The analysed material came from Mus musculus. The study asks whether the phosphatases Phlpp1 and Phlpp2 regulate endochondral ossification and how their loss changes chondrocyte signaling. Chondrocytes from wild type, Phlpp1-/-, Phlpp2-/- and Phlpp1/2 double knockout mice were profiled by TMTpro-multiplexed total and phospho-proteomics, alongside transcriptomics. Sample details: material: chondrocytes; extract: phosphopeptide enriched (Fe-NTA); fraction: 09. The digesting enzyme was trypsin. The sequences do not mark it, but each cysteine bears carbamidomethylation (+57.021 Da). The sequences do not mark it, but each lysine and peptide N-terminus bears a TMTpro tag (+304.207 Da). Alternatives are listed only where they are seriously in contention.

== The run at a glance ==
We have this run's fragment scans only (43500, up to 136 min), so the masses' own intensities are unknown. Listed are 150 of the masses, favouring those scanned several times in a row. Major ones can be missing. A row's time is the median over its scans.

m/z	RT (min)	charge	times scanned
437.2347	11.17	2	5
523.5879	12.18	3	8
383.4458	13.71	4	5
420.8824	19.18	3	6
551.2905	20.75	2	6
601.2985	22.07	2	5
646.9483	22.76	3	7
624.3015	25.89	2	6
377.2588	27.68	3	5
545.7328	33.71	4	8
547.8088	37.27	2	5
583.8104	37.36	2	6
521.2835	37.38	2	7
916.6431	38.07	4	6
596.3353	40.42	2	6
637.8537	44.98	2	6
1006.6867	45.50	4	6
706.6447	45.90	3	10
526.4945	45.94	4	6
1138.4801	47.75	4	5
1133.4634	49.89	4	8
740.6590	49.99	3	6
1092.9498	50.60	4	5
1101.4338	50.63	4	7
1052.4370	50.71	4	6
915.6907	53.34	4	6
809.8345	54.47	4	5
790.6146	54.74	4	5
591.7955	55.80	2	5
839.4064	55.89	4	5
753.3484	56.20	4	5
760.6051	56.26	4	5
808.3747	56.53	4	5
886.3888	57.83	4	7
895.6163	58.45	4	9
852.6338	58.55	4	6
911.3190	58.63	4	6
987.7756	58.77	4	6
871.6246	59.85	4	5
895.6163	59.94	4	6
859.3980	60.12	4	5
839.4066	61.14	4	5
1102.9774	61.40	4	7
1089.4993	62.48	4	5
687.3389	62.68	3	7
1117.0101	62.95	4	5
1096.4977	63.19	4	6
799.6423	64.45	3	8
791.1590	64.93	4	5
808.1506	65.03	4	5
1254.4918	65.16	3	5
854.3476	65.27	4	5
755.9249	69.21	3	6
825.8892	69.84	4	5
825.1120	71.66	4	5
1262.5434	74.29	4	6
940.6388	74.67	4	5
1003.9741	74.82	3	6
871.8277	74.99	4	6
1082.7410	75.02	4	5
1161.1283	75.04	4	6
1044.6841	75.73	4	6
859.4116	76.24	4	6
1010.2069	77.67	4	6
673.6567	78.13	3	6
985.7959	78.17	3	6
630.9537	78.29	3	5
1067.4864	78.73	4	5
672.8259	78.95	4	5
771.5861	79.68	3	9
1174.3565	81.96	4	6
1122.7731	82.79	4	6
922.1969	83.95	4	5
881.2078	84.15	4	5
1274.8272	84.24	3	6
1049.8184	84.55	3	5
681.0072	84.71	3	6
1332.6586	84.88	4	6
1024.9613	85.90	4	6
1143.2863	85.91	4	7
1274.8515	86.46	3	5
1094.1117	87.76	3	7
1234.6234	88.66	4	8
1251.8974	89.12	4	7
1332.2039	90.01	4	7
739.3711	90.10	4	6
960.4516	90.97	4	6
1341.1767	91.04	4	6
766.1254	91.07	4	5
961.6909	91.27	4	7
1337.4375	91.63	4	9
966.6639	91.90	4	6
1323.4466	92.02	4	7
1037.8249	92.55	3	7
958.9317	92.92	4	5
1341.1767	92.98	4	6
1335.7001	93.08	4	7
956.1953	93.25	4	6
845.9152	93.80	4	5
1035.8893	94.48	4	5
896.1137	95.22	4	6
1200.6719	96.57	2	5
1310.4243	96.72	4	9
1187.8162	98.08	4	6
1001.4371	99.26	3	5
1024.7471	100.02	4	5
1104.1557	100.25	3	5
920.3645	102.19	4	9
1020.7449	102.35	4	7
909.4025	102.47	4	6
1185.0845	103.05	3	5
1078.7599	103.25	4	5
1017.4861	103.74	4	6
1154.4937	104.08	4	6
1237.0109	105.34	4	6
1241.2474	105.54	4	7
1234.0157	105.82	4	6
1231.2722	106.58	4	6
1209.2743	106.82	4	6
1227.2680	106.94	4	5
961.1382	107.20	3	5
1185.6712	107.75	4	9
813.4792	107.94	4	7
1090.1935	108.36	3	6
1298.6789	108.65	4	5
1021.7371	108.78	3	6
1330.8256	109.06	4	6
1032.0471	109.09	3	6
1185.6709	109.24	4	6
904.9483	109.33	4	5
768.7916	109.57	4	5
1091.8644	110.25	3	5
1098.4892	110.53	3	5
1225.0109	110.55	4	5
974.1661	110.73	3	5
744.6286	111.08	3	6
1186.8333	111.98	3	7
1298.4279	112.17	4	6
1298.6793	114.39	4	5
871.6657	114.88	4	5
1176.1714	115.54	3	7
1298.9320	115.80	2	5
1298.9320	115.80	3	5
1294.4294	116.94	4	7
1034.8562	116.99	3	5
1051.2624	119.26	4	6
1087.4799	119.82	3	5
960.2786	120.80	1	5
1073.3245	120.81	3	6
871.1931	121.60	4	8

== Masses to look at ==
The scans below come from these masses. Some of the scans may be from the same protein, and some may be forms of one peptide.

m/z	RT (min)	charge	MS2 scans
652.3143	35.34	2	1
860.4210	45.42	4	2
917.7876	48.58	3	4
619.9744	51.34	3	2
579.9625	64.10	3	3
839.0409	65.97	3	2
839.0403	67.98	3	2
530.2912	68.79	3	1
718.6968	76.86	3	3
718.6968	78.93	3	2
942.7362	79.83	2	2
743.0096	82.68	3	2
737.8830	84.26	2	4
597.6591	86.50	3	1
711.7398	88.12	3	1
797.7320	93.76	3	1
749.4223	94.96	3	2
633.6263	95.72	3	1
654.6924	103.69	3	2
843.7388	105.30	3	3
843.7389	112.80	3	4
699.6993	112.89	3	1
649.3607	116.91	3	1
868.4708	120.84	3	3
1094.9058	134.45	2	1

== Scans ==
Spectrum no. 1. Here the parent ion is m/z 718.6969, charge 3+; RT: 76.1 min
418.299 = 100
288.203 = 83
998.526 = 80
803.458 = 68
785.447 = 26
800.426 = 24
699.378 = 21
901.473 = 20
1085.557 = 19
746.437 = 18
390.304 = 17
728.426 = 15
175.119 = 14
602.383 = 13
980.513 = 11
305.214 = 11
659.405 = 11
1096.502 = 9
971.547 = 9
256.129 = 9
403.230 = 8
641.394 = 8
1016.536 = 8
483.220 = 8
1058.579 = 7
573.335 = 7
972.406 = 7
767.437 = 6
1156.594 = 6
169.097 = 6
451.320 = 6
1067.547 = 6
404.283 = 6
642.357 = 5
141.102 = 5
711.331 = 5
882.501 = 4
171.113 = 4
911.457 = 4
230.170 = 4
Fragment assignments: 141.102 [internal PA-CO] | 169.097 [internal PA] | 171.113 [internal AV] | 175.119 [y1] | 256.129 [internal PAS] | 288.203 [y2] | 305.214 [tag ion] | 390.304 [a1] | 403.230 [y3] | 418.299 [b1] | 483.220 [internal PSGSGP] | 573.335 [y5] | 602.383 [b3] | 641.394 [b4-H2O] | 642.357 [y6-H3PO4] | 659.405 [b4] | 699.378 [y7-H3PO4] | 728.426 [b5-H2O] | 746.437 [b5] | 785.447 [b6-H2O] | 800.426 [y8-H3PO4] | 803.458 [b6] | 882.501 [b7-H2O] | 901.473 [y9-H3PO4] | 971.547 [b8] | 998.526 [y10-H3PO4] | 1058.579 [b9] | 1085.557 [y11-H3PO4] | 1096.502 [y10] | 1156.594 [y12-H3PO4]
Likeliest peptide: LPSGSGPASPTTGS[+79.9663]AVDIR
Confidence in the match: 0.99

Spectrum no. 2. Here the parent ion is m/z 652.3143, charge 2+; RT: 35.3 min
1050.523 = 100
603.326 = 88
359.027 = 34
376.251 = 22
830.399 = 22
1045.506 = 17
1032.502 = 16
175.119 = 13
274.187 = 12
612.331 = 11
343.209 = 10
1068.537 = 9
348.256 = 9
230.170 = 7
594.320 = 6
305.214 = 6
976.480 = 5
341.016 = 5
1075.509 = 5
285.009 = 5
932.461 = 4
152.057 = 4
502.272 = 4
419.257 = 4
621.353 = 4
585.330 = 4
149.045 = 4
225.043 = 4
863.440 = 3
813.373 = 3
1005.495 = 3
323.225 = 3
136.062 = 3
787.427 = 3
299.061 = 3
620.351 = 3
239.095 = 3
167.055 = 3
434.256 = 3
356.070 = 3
Fragment assignments: 175.119 [y1] | 274.187 [y2] | 305.214 [tag ion] | 343.209 [y3-H3PO4] | 348.256 [a1] | 376.251 [b1] | 603.326 [precursor-H3PO4(2+)] | 830.399 [y8-H3PO4] | 863.440 [b6] | 932.461 [b7-H3PO4]
Likeliest peptide: APSTSDS[+79.9663]VR
Confidence in the match: 0.98

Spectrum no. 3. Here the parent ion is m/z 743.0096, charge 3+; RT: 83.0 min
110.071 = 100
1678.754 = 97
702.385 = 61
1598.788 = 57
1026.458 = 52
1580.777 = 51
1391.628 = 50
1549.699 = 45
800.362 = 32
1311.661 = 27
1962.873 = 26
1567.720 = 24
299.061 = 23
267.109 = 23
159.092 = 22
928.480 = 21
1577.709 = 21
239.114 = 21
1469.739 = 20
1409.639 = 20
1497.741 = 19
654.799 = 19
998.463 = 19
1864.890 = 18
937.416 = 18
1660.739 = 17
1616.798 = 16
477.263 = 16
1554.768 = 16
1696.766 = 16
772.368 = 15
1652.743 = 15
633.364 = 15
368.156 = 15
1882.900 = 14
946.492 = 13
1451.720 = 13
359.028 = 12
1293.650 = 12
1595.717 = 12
Fragment assignments: 110.071 [Imm-H] | 159.092 [Imm-W] | 239.114 [internal TH] | 267.109 [internal HE] | 368.156 [internal THE] | 477.263 [b2] | 633.364 [b3] | 654.799 [b9(2+)] | 702.385 [b4-H3PO4] | 772.368 [a4] | 800.362 [b4] | 928.480 [b6-H3PO4] | 998.463 [a6] | 1026.458 [b6] | 1311.661 [b10-H3PO4] | 1391.628 [b10-H2O] | 1409.639 [b10] | 1497.741 [b11-H3PO4] | 1567.720 [a11] | 1577.709 [b11-H2O] | 1595.717 [b11] | 1598.788 [b12-H3PO4] | 1678.754 [b12-H2O] | 1696.766 [b12] | 1864.890 [b14-H3PO4] | 1962.873 [b14]
Likeliest peptide: GDRS[+79.9663]PEPGQTWTHEVF
Confidence in the match: 0.99

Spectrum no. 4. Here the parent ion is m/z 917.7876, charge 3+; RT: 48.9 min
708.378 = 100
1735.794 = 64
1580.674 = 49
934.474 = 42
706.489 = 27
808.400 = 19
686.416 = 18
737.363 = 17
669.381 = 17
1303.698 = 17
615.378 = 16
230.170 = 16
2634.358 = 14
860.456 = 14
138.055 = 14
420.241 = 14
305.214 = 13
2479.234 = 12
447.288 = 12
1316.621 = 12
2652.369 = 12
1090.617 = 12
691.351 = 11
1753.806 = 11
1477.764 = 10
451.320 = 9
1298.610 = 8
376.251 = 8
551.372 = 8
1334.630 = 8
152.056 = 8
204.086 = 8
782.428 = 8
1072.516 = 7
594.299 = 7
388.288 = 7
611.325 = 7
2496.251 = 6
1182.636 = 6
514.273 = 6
Fragment assignments: 305.214 [tag ion] | 420.241 [b1] | 514.273 [y5] | 594.299 [y6-NH3] | 611.325 [y6] | 669.381 [b7(2+)] | 691.351 [y7-NH3] | 708.378 [y7] | 737.363 [b4] | 782.428 [b9(2+)] | 808.400 [b5] | 860.456 [b11-H3PO4(2+)] | 934.474 [y9] | 1072.516 [y17(2+)] | 1316.621 [y13-H3PO4]
Likeliest peptide: DSTEAPKPESS[+79.9663]PEPPPGQGR
Confidence in the match: 0.90
Next best: DSTEAPKPES[+79.9663]SPEPPPGQGR (0.10)
These differ only in where the modification sits.

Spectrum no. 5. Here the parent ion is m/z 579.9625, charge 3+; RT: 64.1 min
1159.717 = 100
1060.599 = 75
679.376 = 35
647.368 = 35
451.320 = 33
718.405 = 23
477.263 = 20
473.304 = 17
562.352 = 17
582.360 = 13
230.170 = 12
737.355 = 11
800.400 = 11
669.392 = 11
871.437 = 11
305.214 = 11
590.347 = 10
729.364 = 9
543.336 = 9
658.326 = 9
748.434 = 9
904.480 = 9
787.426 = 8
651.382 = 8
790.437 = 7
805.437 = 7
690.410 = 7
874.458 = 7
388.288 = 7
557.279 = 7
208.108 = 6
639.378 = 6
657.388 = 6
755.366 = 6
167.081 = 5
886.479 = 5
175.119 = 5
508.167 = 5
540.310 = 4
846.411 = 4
Fragment assignments: 305.214 [tag ion] | 451.320 [y1] | 477.263 [b2] | 562.352 [a3] | 582.360 [y2] | 590.347 [b3] | 647.368 [b4] | 651.382 [y3-H2O] | 669.392 [y3] | 690.410 [a5] | 718.405 [b5] | 748.434 [y4-H2O] | 787.426 [b6-H2O] | 805.437 [b6] | 874.458 [b7-H3PO4]
Likeliest peptide: GDLGASS[+79.9663]PSMK
Confidence in the match: 0.80
Next best: GDLGASSPS[+79.9663]MK (0.20)
These differ only in where the modification sits.

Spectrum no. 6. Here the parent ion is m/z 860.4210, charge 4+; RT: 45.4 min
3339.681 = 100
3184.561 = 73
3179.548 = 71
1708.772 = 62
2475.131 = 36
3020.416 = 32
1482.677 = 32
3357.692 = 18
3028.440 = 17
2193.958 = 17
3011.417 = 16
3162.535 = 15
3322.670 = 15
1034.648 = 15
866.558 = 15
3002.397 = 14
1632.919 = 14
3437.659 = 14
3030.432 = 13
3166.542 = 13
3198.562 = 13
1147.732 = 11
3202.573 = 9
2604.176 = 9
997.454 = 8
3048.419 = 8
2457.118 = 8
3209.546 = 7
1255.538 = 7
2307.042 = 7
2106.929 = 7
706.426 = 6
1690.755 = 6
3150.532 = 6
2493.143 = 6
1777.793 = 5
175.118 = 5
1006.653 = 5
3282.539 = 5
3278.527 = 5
Fragment assignments: 175.118 [y1] | 866.558 [b2] | 997.454 [y10] | 1006.653 [a4] | 1034.648 [b4] | 1147.732 [b5] | 1255.538 [y12] | 1482.677 [y14] | 1632.919 [b10-H3PO4] | 1690.755 [y16-H2O] | 1708.772 [y16] | 1777.793 [y17-H3PO4] | 2106.929 [y20-H3PO4] | 2193.958 [y21-H3PO4] | 2307.042 [y22-H3PO4] | 2475.131 [y24-H3PO4] | 2604.176 [y25-H3PO4]
Likeliest peptide: KEPAISSQNS[+79.9663]PEAREESSSSSNVSSR
Confidence in the match: 0.80
Next best: KEPAIS[+79.9663]SQNSPEAREESSSSSNVSSR (0.05); KEPAISS[+79.9663]QNSPEAREESSSSSNVSSR (0.05)
These differ only in where the modification sits.

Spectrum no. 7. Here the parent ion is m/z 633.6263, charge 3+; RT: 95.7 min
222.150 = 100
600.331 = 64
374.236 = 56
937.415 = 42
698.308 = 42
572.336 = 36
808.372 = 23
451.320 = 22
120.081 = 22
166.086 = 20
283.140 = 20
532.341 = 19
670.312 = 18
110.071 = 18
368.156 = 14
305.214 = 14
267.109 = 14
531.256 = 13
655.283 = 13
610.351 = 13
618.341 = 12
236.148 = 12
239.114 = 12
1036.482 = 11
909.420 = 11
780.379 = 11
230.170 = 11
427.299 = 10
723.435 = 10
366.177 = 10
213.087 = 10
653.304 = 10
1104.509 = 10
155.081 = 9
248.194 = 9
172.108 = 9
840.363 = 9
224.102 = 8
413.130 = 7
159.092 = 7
Fragment assignments: 110.071 [Imm-H] | 120.081 [Imm-F] | 159.092 [Imm-W] | 166.086 [y1] | 283.140 [internal PGQ] | 305.214 [tag ion] | 366.177 [internal HEV] | 368.156 [internal THE] | 531.256 [y4] | 600.331 [b3-H3PO4] | 670.312 [a3] | 698.308 [b3] | 1104.509 [y9]
Likeliest peptide: S[+79.9663]PEPGQTWTHEVF
Confidence in the match: 0.80

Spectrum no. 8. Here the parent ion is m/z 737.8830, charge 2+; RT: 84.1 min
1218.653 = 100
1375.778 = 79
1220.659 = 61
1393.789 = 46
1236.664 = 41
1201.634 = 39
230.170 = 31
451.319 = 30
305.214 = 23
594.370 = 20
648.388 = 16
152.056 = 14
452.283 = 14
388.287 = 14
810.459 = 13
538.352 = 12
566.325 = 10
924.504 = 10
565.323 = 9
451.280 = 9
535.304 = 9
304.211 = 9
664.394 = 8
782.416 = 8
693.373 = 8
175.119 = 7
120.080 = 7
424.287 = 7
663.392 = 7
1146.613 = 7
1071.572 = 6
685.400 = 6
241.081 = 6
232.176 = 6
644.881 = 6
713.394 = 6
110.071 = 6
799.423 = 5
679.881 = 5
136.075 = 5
Fragment assignments: 120.080 [Imm-F] | 305.214 [tag ion] | 424.287 [a1] | 451.319 [y1] | 452.283 [b1] | 538.352 [y2] | 566.325 [b2] | 664.394 [y4-H3PO4] | 685.400 [a3] | 713.394 [b3] | 782.416 [b4-H3PO4]
Likeliest peptide: FNFS[+79.9663]GSK
Confidence in the match: 0.95

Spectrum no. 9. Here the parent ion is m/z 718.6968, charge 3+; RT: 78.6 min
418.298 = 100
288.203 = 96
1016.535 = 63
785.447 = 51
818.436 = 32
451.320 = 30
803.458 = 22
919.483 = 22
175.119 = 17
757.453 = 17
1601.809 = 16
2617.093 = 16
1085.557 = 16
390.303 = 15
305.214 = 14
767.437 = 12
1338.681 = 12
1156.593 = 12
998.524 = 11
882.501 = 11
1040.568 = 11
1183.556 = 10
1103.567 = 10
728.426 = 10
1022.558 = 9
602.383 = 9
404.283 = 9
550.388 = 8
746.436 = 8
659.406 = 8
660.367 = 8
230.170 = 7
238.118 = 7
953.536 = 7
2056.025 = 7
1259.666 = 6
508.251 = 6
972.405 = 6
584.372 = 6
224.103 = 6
Same precursor as scan 1, but 2 min later. A modification may sit on another residue here, which would move the fragments between the two sites. Shared peaks include that scan's b1, b3, b4, b5, b6, y1 and y2.
Fragment assignments: 175.119 [y1] | 288.203 [y2] | 305.214 [tag ion] | 390.303 [a1] | 418.298 [b1] | 584.372 [b3-H2O] | 602.383 [b3] | 659.406 [b4] | 660.367 [y6] | 728.426 [b5-H2O] | 746.436 [b5] | 785.447 [b6-H2O] | 803.458 [b6] | 818.436 [y8] | 882.501 [b7-H2O] | 919.483 [y9] | 953.536 [b8-H2O] | 998.524 [y10-H2O] | 1016.535 [y10] | 1040.568 [b9-H3PO4] | 1085.557 [y11-H3PO4] | 1156.593 [y12-H3PO4]
Likeliest peptide: LPSGSGPAS[+79.9663]PTTGSAVDIR
Confidence in the match: 0.98

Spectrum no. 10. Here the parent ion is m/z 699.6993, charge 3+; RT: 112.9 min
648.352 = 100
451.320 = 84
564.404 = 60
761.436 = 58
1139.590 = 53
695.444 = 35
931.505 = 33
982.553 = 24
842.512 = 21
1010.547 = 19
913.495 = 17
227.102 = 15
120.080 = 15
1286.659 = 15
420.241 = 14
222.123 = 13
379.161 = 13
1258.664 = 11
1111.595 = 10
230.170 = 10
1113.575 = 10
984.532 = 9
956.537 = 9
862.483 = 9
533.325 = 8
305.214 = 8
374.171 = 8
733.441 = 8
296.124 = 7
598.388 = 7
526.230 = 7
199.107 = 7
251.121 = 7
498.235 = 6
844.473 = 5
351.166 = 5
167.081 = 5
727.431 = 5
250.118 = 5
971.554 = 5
Fragment assignments: 120.080 [Imm-F] | 199.107 [internal PE-CO] | 227.102 [internal PE] | 305.214 [tag ion] | 374.171 [internal PEF] | 420.241 [b1] | 451.320 [y1] | 533.325 [b2] | 564.404 [y2] | 648.352 [b3] | 695.444 [y3] | 733.441 [a4] | 761.436 [b4] | 842.512 [y4] | 844.473 [b5-H2O] | 862.483 [b5] | 931.505 [b6-H3PO4] | 971.554 [y5]
Likeliest peptide: DIDITS[+79.9663]PEFMIK
Confidence in the match: 0.98

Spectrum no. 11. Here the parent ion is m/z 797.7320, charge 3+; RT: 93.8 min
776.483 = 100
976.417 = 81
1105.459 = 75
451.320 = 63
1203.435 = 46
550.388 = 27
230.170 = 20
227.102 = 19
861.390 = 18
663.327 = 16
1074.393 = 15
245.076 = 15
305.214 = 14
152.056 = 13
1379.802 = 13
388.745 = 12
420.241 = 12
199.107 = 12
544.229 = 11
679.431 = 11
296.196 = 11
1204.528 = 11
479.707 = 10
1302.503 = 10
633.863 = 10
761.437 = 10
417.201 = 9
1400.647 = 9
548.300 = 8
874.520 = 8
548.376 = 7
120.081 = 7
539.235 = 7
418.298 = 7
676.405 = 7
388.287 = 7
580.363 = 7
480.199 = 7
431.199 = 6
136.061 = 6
Fragment assignments: 199.107 [internal PE-CO] | 227.102 [internal PE] | 245.076 [internal ED] | 305.214 [tag ion] | 388.745 [y4(2+)] | 420.241 [b1] | 451.320 [y1] | 548.300 [b2] | 550.388 [y2] | 663.327 [b3] | 679.431 [y3] | 776.483 [y4] | 861.390 [b5-H3PO4] | 976.417 [b6-H3PO4] | 1074.393 [b6] | 1105.459 [b7-H3PO4] | 1203.435 [b7] | 1204.528 [b8-H3PO4] | 1302.503 [b8]
Likeliest peptide: DQDS[+79.9663]EDEVLTVPEVK
Confidence in the match: 0.99

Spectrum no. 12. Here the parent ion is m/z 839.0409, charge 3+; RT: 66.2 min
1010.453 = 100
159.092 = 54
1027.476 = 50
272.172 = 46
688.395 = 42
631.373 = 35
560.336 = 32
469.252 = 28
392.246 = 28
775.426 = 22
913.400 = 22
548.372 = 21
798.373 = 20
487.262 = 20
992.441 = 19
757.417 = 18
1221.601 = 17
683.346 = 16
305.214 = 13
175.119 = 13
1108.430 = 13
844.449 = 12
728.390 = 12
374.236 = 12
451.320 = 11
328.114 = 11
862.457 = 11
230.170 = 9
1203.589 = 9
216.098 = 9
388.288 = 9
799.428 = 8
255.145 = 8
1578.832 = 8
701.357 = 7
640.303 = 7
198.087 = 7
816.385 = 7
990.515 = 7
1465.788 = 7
Fragment assignments: 159.092 [Imm-W] | 175.119 [y1] | 198.087 [internal SQ-H2O] | 216.098 [internal SQ] | 255.145 [y2-NH3] | 272.172 [y2] | 305.214 [tag ion] | 392.246 [b1] | 469.252 [y5-H2O] | 487.262 [y5] | 560.336 [b3] | 631.373 [b4] | 683.346 [y7-H2O] | 688.395 [b5] | 701.357 [y7] | 757.417 [b6-H2O] | 775.426 [b6] | 798.373 [y8-H2O] | 816.385 [y8] | 844.449 [b7-H2O] | 862.457 [b7] | 913.400 [y9-NH3] | 990.515 [b8] | 1010.453 [y10-NH3] | 1027.476 [y10] | 1203.589 [b11-H3PO4]
Likeliest peptide: SPAAGSSQS[+79.9663]SGWPNDVDAGSPR selected as M+1
Confidence in the match: 0.90

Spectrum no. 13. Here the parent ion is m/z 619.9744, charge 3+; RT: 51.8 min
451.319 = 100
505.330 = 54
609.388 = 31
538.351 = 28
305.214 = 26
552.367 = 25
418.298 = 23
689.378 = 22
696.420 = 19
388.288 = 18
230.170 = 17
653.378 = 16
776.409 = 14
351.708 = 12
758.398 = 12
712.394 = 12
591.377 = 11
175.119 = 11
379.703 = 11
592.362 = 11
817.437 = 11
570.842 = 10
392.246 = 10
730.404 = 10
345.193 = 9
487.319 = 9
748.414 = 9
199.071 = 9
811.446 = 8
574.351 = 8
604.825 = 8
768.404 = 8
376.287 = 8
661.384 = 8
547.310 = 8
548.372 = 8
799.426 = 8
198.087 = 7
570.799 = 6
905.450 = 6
Fragment assignments: 305.214 [tag ion] | 418.298 [b1] | 451.319 [y1] | 487.319 [b2-H2O] | 505.330 [b2] | 552.367 [y2] | 574.351 [b3-H2O] | 591.377 [y3-H2O] | 592.362 [b3] | 609.388 [y3] | 661.384 [b4-H3PO4] | 696.420 [y4] | 748.414 [b5-H3PO4] | 811.446 [y5]
Likeliest peptide: LSSS[+79.9663]SSNDSGTK
Confidence in the match: 0.45
Next best: LSSSS[+79.9663]SNDSGTK (0.30); LSSSSS[+79.9663]NDSGTK (0.15); LSS[+79.9663]SSSNDSGTK (0.05)
These differ only in where the modification sits.

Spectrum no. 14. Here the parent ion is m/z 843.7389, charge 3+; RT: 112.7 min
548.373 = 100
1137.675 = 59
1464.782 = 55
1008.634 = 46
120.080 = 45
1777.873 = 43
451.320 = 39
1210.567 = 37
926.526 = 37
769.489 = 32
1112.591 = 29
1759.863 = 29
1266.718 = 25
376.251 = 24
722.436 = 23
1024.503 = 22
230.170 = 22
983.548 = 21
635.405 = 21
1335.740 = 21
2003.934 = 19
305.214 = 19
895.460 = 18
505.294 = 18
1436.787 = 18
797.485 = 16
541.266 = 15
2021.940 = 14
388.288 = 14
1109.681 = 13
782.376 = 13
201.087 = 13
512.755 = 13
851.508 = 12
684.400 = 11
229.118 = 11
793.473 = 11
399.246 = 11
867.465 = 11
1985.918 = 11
Fragment assignments: 305.214 [tag ion] | 376.251 [b1] | 451.320 [y1] | 548.373 [y2] | 635.405 [y3] | 722.436 [y4] | 782.376 [b5-H3PO4] | 793.473 [y5] | 895.460 [b6-H3PO4] | 1024.503 [b7-H3PO4] | 1210.567 [b9-H3PO4]
Likeliest peptide: AS[+79.9663]LGS[+79.9663]LEGEVEAEASSPK
Confidence in the match: 0.99

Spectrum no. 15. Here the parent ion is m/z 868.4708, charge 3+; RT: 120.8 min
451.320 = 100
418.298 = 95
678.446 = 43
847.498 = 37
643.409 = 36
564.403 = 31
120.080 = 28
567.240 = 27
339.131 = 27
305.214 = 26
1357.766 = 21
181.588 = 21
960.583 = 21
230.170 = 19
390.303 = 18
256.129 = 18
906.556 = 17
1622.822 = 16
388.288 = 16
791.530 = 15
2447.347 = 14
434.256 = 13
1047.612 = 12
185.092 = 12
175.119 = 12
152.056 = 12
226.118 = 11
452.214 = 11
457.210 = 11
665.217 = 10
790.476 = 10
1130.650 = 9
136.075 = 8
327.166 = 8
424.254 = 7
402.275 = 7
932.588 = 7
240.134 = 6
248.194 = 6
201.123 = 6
Fragment assignments: 120.080 [Imm-F] | 201.123 [internal IS] | 226.118 [internal PQ] | 256.129 [internal TPG] | 305.214 [tag ion] | 390.303 [a1] | 418.298 [b1] | 451.320 [y1] | 564.403 [y2] | 643.409 [b3] | 665.217 [internal PGS[+79.9663]DLD] | 678.446 [y3] | 790.476 [b4] | 791.530 [y4] | 847.498 [b5] | 906.556 [y5] | 932.588 [a6] | 960.583 [b6] | 1047.612 [b7] | 1130.650 [b8-H2O] | 1357.766 [y10-H3PO4]
Likeliest peptide: LPQFGISTPGS[+79.9663]DLDINIK
Confidence in the match: 0.60
Next best: LPQFGIST[+79.9663]PGSDLDINIK (0.35)
These differ only in where the modification sits.

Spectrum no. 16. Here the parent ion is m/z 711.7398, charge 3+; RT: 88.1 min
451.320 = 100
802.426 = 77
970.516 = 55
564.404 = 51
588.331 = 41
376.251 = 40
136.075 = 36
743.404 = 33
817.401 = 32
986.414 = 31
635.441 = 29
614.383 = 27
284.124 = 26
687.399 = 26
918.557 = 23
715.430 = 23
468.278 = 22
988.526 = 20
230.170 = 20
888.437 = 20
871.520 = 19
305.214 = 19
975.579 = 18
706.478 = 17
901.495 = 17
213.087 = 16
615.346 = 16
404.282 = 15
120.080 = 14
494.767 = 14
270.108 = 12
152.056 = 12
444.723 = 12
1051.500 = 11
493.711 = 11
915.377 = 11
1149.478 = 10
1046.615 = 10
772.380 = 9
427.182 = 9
Fragment assignments: 213.087 [internal PD] | 270.108 [internal GPD] | 284.124 [internal PDA] | 305.214 [tag ion] | 376.251 [b1] | 427.182 [internal PDVD] | 451.320 [y1] | 564.404 [y2] | 588.331 [b3] | 635.441 [y3] | 687.399 [b4] | 706.478 [y4] | 802.426 [b5] | 901.495 [b6] | 918.557 [y6] | 970.516 [b7-H2O] | 975.579 [y7] | 988.526 [b7] | 1046.615 [y8]
Likeliest peptide: APDVDVSVAGPDAALK
Confidence in the match: 0.99

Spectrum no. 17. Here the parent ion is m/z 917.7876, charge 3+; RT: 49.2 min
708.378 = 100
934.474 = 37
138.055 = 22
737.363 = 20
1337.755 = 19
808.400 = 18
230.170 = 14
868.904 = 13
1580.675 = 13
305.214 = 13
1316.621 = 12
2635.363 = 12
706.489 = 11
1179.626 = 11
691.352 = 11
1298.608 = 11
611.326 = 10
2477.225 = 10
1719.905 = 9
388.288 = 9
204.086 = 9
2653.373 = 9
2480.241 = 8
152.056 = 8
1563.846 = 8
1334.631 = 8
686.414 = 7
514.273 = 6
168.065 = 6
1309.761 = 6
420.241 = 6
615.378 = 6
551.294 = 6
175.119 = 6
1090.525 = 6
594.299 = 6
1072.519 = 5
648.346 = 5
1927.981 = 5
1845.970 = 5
The same precursor as scan 4 and at about the same time. Recurring here: that scan's b1, b4, b5, y5, y6, y7, y9 and y17(2+).
Fragment assignments: 175.119 [y1] | 305.214 [tag ion] | 420.241 [b1] | 514.273 [y5] | 594.299 [y6-NH3] | 611.326 [y6] | 691.352 [y7-NH3] | 708.378 [y7] | 737.363 [b4] | 808.400 [b5] | 934.474 [y9] | 1072.519 [y17(2+)] | 1090.525 [y11-H3PO4] | 1309.761 [a7] | 1316.621 [y13-H3PO4] | 1337.755 [b7] | 1563.846 [b9] | 1719.905 [b11-H3PO4] | 1845.970 [y15-H3PO4]
Likeliest peptide: DSTEAPKPESS[+79.9663]PEPPPGQGR
Confidence in the match: 0.90
Next best: DSTEAPKPES[+79.9663]SPEPPPGQGR (0.10)
These differ only in where the modification sits.

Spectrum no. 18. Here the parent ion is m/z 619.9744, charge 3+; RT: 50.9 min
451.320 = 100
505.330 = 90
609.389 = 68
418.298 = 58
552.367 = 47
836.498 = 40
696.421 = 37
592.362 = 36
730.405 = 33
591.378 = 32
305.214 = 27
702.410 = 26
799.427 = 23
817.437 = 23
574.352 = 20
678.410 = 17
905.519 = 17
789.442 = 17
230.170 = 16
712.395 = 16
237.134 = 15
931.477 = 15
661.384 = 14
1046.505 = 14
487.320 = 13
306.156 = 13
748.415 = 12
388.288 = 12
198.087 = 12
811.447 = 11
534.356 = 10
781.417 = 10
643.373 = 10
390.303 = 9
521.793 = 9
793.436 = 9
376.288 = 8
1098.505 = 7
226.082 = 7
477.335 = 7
Fragment assignments: 305.214 [tag ion] | 390.303 [a1] | 418.298 [b1] | 451.320 [y1] | 477.335 [a2] | 487.320 [b2-H2O] | 505.330 [b2] | 534.356 [y2-H2O] | 552.367 [y2] | 574.352 [b3-H2O] | 591.378 [y3-H2O] | 592.362 [b3] | 609.389 [y3] | 661.384 [b4-H2O] | 678.410 [y4-H2O] | 696.421 [y4] | 748.415 [b5-H3PO4] | 793.436 [y5-H2O] | 811.447 [y5]
Likeliest peptide: LSSSS[+79.9663]SNDSGTK
Confidence in the match: 0.45
Next best: LSSS[+79.9663]SSNDSGTK (0.30); LSSSSS[+79.9663]NDSGTK (0.20)
These differ only in where the modification sits.

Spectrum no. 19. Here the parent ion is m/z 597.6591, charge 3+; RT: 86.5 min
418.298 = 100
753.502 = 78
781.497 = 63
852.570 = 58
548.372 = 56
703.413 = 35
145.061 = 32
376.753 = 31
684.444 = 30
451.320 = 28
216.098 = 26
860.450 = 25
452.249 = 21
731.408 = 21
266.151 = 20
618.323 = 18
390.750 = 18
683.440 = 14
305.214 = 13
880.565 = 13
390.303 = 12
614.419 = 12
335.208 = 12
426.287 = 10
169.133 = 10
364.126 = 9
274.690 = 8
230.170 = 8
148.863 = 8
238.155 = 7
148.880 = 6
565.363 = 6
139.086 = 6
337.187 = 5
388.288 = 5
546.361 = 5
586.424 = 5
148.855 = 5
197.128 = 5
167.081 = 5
Fragment assignments: 274.690 [y2(2+)] | 305.214 [tag ion] | 451.320 [y1] | 452.249 [b1] | 548.372 [y2] | 618.323 [b3-H3PO4] | 731.408 [b4-H3PO4] | 860.450 [b5-H3PO4]
Likeliest peptide: M[+15.9949]PS[+79.9663]LEVSVPK
Confidence in the match: 0.98

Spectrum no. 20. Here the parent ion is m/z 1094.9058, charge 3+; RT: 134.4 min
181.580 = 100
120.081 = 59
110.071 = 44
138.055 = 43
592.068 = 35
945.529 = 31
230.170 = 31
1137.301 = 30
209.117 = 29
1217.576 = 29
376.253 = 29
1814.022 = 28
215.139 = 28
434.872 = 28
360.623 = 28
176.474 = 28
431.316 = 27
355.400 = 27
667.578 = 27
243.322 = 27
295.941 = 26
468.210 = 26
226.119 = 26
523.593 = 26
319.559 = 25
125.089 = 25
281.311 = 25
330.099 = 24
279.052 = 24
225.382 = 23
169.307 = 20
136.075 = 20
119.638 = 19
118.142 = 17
Fragment assignments: no assignments
Likeliest peptide: not identified

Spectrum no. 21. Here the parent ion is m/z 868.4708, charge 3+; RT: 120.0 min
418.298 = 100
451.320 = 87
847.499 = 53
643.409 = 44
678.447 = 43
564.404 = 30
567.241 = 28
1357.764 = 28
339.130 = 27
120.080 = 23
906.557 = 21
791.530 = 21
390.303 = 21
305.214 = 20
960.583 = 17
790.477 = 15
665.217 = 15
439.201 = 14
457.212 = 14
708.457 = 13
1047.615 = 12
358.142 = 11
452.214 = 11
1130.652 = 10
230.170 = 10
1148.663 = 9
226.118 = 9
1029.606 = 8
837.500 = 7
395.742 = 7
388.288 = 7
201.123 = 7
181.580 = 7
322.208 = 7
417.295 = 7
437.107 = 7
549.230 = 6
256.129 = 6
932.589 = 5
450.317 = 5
Fragment assignments: 120.080 [Imm-F] | 201.123 [internal IS] | 226.118 [internal PQ] | 256.129 [internal TPG] | 305.214 [tag ion] | 390.303 [a1] | 418.298 [b1] | 437.107 [internal PGS[+79.9663]D] | 451.320 [y1] | 564.404 [y2] | 643.409 [b3] | 665.217 [internal PGS[+79.9663]DLD] | 678.447 [y3] | 790.477 [b4] | 791.530 [y4] | 847.499 [b5] | 906.557 [y5] | 932.589 [a6] | 960.583 [b6] | 1029.606 [b7-H2O] | 1047.615 [b7] | 1130.652 [b8-H2O] | 1148.663 [b8] | 1357.764 [y10-H3PO4]
Likeliest peptide: LPQFGISTPGS[+79.9663]DLDINIK
Confidence in the match: 0.95

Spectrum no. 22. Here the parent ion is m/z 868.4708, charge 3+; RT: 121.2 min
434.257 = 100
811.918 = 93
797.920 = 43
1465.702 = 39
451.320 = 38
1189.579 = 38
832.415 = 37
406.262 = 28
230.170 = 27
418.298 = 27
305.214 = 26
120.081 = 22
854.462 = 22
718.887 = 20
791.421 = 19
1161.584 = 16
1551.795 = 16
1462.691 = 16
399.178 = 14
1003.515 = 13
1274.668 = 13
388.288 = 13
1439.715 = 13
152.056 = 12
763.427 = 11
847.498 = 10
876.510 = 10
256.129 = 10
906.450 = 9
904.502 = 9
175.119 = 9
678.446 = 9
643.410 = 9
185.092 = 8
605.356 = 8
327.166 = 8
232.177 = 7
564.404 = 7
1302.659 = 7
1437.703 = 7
Fragment assignments: 120.081 [Imm-F] | 305.214 [tag ion] | 418.298 [b1] | 451.320 [y1] | 564.404 [y2] | 643.410 [b3] | 678.446 [y3] | 847.498 [b5]
Likeliest peptide: LPQFGIST[+79.9663]PGSDLDINIK
Confidence in the match: 0.50
Next best: LPQFGIS[+79.9663]TPGSDLDINIK (0.35); LPQFGISTPGS[+79.9663]DLDINIK (0.05)
These differ only in where the modification sits.

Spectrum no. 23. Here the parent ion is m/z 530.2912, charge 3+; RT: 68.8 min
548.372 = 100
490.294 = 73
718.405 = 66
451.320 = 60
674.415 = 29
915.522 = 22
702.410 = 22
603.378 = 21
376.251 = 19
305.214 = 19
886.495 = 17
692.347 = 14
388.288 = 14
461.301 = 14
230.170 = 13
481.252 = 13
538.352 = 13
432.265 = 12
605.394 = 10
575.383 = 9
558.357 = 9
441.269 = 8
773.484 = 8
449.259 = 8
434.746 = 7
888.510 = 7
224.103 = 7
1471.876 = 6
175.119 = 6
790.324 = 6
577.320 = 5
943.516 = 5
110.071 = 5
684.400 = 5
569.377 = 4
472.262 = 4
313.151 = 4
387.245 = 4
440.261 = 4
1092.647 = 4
Fragment assignments: 305.214 [tag ion] | 376.251 [b1] | 387.245 [y5-H3PO4(2+)] | 451.320 [y1] | 490.294 [b2] | 548.372 [y2] | 575.383 [a3] | 603.378 [b3] | 605.394 [y3] | 674.415 [y4-H3PO4] | 718.405 [b4] | 773.484 [y5-H3PO4] | 886.495 [b6-H3PO4] | 888.510 [y6-H3PO4] | 943.516 [b7-H3PO4]
Likeliest peptide: ANIDVS[+79.9663]GPK
Confidence in the match: 0.99

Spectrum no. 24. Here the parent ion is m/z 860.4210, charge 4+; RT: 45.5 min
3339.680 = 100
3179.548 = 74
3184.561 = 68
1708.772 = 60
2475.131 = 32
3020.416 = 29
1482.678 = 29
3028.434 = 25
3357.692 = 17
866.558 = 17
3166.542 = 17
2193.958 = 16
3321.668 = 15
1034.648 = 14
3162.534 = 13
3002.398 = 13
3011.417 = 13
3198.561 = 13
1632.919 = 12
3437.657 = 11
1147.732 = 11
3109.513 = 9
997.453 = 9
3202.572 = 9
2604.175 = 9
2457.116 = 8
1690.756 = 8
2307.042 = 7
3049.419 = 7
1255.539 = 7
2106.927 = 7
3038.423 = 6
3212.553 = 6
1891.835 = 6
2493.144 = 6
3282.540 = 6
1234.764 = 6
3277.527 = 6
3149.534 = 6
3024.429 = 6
Fragment assignments: 866.558 [b2] | 997.453 [y10] | 1034.648 [b4] | 1147.732 [b5] | 1234.764 [b6] | 1255.539 [y12] | 1482.678 [y14] | 1632.919 [b10-H3PO4] | 1690.756 [y16-H2O] | 1708.772 [y16] | 1891.835 [y18-H3PO4] | 2106.927 [y20-H3PO4] | 2193.958 [y21-H3PO4] | 2307.042 [y22-H3PO4] | 2475.131 [y24-H3PO4] | 2604.175 [y25-H3PO4]
Likeliest peptide: KEPAISSQNS[+79.9663]PEAREESSSSSNVSSR
Confidence in the match: 0.80
Next best: KEPAISS[+79.9663]QNSPEAREESSSSSNVSSR (0.10)
These differ only in where the modification sits.

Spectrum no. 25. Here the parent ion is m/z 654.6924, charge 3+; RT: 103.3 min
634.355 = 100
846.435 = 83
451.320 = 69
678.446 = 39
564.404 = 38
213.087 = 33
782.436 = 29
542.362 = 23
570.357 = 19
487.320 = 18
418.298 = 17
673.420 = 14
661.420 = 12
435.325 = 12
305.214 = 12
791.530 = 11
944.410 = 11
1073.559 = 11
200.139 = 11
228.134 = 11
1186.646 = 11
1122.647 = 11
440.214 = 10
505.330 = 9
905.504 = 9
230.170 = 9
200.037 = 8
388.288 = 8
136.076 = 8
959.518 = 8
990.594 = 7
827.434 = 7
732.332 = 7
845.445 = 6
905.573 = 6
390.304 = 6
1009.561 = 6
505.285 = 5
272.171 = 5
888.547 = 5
Fragment assignments: 200.139 [internal LN-CO] | 213.087 [internal PD] | 228.134 [internal LN] | 305.214 [tag ion] | 390.304 [a1] | 418.298 [b1] | 440.214 [internal PDLN] | 451.320 [y1] | 487.320 [b2-H3PO4] | 564.404 [y2] | 634.355 [b3-H3PO4] | 661.420 [y3-NH3] | 678.446 [y3] | 732.332 [b3] | 791.530 [y4] | 846.435 [b5-H3PO4] | 888.547 [y5-NH3] | 905.573 [y5] | 944.410 [b5] | 959.518 [b6-H3PO4] | 1073.559 [b7-H3PO4] | 1186.646 [b8-H3PO4]
Likeliest peptide: IS[+79.9663]M[+15.9949]PDLNLNLK
Confidence in the match: 0.99

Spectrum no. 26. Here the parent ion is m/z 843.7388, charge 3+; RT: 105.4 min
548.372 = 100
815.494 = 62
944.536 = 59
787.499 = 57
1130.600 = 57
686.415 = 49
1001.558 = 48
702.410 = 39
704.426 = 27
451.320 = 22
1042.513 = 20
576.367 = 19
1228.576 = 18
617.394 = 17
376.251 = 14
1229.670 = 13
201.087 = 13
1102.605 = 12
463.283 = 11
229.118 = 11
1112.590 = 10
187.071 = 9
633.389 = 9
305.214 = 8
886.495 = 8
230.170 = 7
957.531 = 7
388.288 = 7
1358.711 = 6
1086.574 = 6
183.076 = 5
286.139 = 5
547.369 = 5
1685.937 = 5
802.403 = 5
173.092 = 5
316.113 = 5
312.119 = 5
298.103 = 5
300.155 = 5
The same precursor as scan 14, but 7 min earlier. A modification may sit on another residue here, which would move the fragments between the two sites. Recurring here: scan 14's b1, y1 and y2.
Fragment assignments: 173.092 [internal EA-CO] | 183.076 [internal EA-H2O] | 187.071 [internal EG] | 201.087 [internal EA] | 229.118 [internal EV] | 286.139 [internal GEV] | 298.103 [internal EGE-H2O] | 300.155 [internal LEG] | 305.214 [tag ion] | 316.113 [internal EGE] | 376.251 [b1] | 451.320 [y1] | 463.283 [b2] | 548.372 [y2] | 576.367 [b3] | 617.394 [y3-H3PO4] | 633.389 [b4] | 702.410 [b5-H3PO4] | 704.426 [y4-H3PO4] | 802.403 [y4] | 815.494 [b6-H3PO4] | 944.536 [b7-H3PO4] | 1001.558 [b8-H3PO4] | 1042.513 [b7] | 1130.600 [b9-H3PO4] | 1228.576 [b9] | 1229.670 [b10-H3PO4] | 1358.711 [b11-H3PO4]
Likeliest peptide: ASLGS[+79.9663]LEGEVEAEASS[+79.9663]PK
Confidence in the match: 0.95

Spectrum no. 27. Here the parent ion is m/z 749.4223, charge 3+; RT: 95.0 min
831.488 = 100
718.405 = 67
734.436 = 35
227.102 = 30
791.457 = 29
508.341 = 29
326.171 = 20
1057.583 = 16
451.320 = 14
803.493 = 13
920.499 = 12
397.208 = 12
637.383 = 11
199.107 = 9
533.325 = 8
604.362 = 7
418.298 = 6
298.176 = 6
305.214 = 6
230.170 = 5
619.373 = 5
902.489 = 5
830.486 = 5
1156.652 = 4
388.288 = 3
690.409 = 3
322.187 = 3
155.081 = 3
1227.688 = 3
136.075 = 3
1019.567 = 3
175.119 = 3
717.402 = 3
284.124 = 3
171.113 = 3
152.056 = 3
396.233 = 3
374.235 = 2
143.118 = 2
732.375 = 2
Fragment assignments: 143.118 [internal VA-CO] | 155.081 [internal GP] | 171.113 [internal VA] | 199.107 [internal PE-CO] | 227.102 [internal PE] | 284.124 [internal EGP] | 305.214 [tag ion] | 326.171 [internal PEV] | 396.233 [y5(2+)] | 397.208 [internal PEVA] | 418.298 [b1] | 451.320 [y1] | 508.341 [y2] | 533.325 [b2] | 604.362 [b3] | 619.373 [y3-H2O] | 637.383 [y3] | 690.409 [a4] | 718.405 [b4] | 734.436 [y4] | 791.457 [y5] | 803.493 [a5] | 831.488 [b5] | 902.489 [y6-H2O] | 920.499 [y6] | 1019.567 [y7] | 1057.583 [b7] | 1156.652 [b8] | 1227.688 [b9]
Likeliest peptide: LDANIPEVAVEGPEGK
Confidence in the match: 0.99

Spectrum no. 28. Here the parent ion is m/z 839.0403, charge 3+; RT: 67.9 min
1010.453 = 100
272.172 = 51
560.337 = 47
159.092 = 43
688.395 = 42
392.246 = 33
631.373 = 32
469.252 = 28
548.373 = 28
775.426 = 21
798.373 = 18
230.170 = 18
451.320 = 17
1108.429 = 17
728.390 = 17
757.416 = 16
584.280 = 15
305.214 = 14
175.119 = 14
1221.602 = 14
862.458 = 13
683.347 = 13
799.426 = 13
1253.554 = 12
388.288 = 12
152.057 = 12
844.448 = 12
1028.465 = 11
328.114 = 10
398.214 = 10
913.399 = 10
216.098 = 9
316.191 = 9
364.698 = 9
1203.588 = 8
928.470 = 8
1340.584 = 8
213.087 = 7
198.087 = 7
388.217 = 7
Fragment assignments: 159.092 [Imm-W] | 175.119 [y1] | 198.087 [internal SQ-H2O] | 216.098 [internal SQ] | 272.172 [y2] | 305.214 [tag ion] | 392.246 [b1] | 398.214 [y4-H3PO4] | 469.252 [y5-H3PO4] | 560.337 [b3] | 584.280 [y6-H3PO4] | 631.373 [b4] | 683.347 [y7-H3PO4] | 688.395 [b5] | 757.416 [b6-H2O] | 775.426 [b6] | 798.373 [y8-H3PO4] | 844.448 [b7-H2O] | 862.458 [b7] | 1203.588 [b11-H2O] | 1221.602 [b11]
Likeliest peptide: SPAAGSSQSSGWPNDVDAGS[+79.9663]PR selected as M+1
Confidence in the match: 0.90

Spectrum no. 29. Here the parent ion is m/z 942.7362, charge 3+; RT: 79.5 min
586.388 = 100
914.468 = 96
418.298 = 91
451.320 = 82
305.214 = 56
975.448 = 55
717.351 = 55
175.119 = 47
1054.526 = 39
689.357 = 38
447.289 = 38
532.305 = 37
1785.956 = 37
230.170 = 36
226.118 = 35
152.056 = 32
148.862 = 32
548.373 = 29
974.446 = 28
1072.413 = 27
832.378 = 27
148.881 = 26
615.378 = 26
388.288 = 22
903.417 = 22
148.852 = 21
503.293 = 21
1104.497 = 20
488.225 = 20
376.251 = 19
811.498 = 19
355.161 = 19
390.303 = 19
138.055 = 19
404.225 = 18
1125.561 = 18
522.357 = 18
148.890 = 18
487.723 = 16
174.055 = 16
Fragment assignments: 175.119 [y1] | 305.214 [tag ion] | 355.161 [internal PQE] | 390.303 [a1] | 404.225 [y3] | 418.298 [b1] | 503.293 [y4] | 586.388 [b3] | 689.357 [y6] | 811.498 [b5] | 914.468 [y8] | 1054.526 [y10-H3PO4] | 1125.561 [y11-H3PO4]
Likeliest peptide: LPAPQEDT[+79.9663]AS[+79.9663]EAGT[+79.9663]PQGEVQTR
Confidence in the match: 0.80

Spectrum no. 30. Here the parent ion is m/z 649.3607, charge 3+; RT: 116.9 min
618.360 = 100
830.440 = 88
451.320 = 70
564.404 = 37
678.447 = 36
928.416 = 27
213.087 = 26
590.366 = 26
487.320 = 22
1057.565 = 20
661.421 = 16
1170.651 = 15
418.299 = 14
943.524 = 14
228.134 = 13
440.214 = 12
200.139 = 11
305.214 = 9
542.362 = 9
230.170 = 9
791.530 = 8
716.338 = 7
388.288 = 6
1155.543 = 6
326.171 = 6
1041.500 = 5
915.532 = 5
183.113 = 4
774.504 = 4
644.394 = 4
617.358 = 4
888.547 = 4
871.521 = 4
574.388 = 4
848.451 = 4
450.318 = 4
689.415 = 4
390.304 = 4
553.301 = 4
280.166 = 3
Against scan 25, this peptide measures about 16.00 Da lighter. Shared peaks include scan 25's b1, y1, y2, y3 and y4. Moved by the same mass: that scan's b3 to 716.338, b5 to 928.416.
Fragment assignments: 200.139 [internal LN-CO] | 213.087 [internal PD] | 228.134 [internal LN] | 305.214 [tag ion] | 326.171 [internal PDL] | 390.304 [a1] | 418.299 [b1] | 440.214 [internal PDLN] | 451.320 [y1] | 487.320 [b2-H3PO4] | 553.301 [internal PDLNL] | 564.404 [y2] | 618.360 [b3-H3PO4] | 661.421 [y3-NH3] | 678.447 [y3] | 716.338 [b3] | 774.504 [y4-NH3] | 791.530 [y4] | 830.440 [b5-H3PO4] | 888.547 [y5-NH3] | 928.416 [b5] | 943.524 [b6-H3PO4] | 1041.500 [b6] | 1057.565 [b7-H3PO4] | 1155.543 [b7] | 1170.651 [b8-H3PO4]
Likeliest peptide: IS[+79.9663]MPDLNLNLK
Confidence in the match: 0.99

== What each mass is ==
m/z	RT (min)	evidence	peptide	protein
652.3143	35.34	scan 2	APSTSDS[+79.9663]VR	Tcea1
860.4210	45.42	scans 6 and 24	KEPAISSQNS[+79.9663]PEAREESSSSSNVSSR (site uncertain)	Tcea1
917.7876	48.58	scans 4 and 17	DSTEAPKPESS[+79.9663]PEPPPGQGR (site uncertain)	Ints1
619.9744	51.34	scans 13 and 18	LSSS[+79.9663]SSNDSGTK (site uncertain)	Ahnak
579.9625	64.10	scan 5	GDLGASS[+79.9663]PSMK (site uncertain)	Ahnak
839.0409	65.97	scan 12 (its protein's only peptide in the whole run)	SPAAGSSQS[+79.9663]SGWPNDVDAGSPR selected as M+1	a variant or close relative of Nfix (rests on one peptide)
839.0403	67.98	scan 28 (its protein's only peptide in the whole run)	SPAAGSSQSSGWPNDVDAGS[+79.9663]PR selected as M+1	a variant or close relative of Nfix (rests on one peptide)
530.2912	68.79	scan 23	ANIDVS[+79.9663]GPK	Ahnak
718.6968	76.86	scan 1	LPSGSGPASPTTGS[+79.9663]AVDIR	Ahnak
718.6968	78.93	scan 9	LPSGSGPAS[+79.9663]PTTGSAVDIR	Ahnak
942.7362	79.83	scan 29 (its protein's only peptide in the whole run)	LPAPQEDT[+79.9663]AS[+79.9663]EAGT[+79.9663]PQGEVQTR (uncertain)	Raly, if the peptide is right (rests on one peptide)
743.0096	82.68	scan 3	GDRS[+79.9663]PEPGQTWTHEVF	Ahnak
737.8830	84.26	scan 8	FNFS[+79.9663]GSK	Ahnak
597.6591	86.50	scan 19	M[+15.9949]PS[+79.9663]LEVSVPK	Ahnak
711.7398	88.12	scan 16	APDVDVSVAGPDAALK	Ahnak
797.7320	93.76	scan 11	DQDS[+79.9663]EDEVLTVPEVK	Igf2r
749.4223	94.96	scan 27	LDANIPEVAVEGPEGK	Ahnak
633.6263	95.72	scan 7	S[+79.9663]PEPGQTWTHEVF (uncertain)	Ahnak, if the peptide is right
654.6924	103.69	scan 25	IS[+79.9663]M[+15.9949]PDLNLNLK	Ahnak
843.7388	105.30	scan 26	ASLGS[+79.9663]LEGEVEAEASS[+79.9663]PK	Ahnak
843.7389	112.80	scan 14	AS[+79.9663]LGS[+79.9663]LEGEVEAEASSPK	Ahnak
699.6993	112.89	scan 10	DIDITS[+79.9663]PEFMIK	Ahnak
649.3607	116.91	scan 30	IS[+79.9663]MPDLNLNLK	Ahnak
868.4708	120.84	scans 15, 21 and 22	LPQFGISTPGS[+79.9663]DLDINIK	Ahnak
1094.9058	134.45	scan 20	unknown	-

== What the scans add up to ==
- Scans 1, 3, 5, 8, 9, 10, 13, 14, 15, 16, 18, 19, 21, 22, 23, 25, 26, 27 and 30: 13 peptides of AHNAK nucleoprotein (Ahnak, E9Q616). These scans cover residues 91-106, 173-184, 209-227, 1530-1538, 2337-2352, 2947-2957, 3085-3091, 4684-4693, 4837-4852, 5093-5103, 5188-5205, 5521-5538 and 5628-5639 of its 5656 residues. Scan 7 may belong here too.
- Scans 2, 6 and 24: 2 peptides of Transcription elongation factor A protein 1 (Tcea1, P10711). These scans cover residues 91-116 and 133-141 of its 301 residues.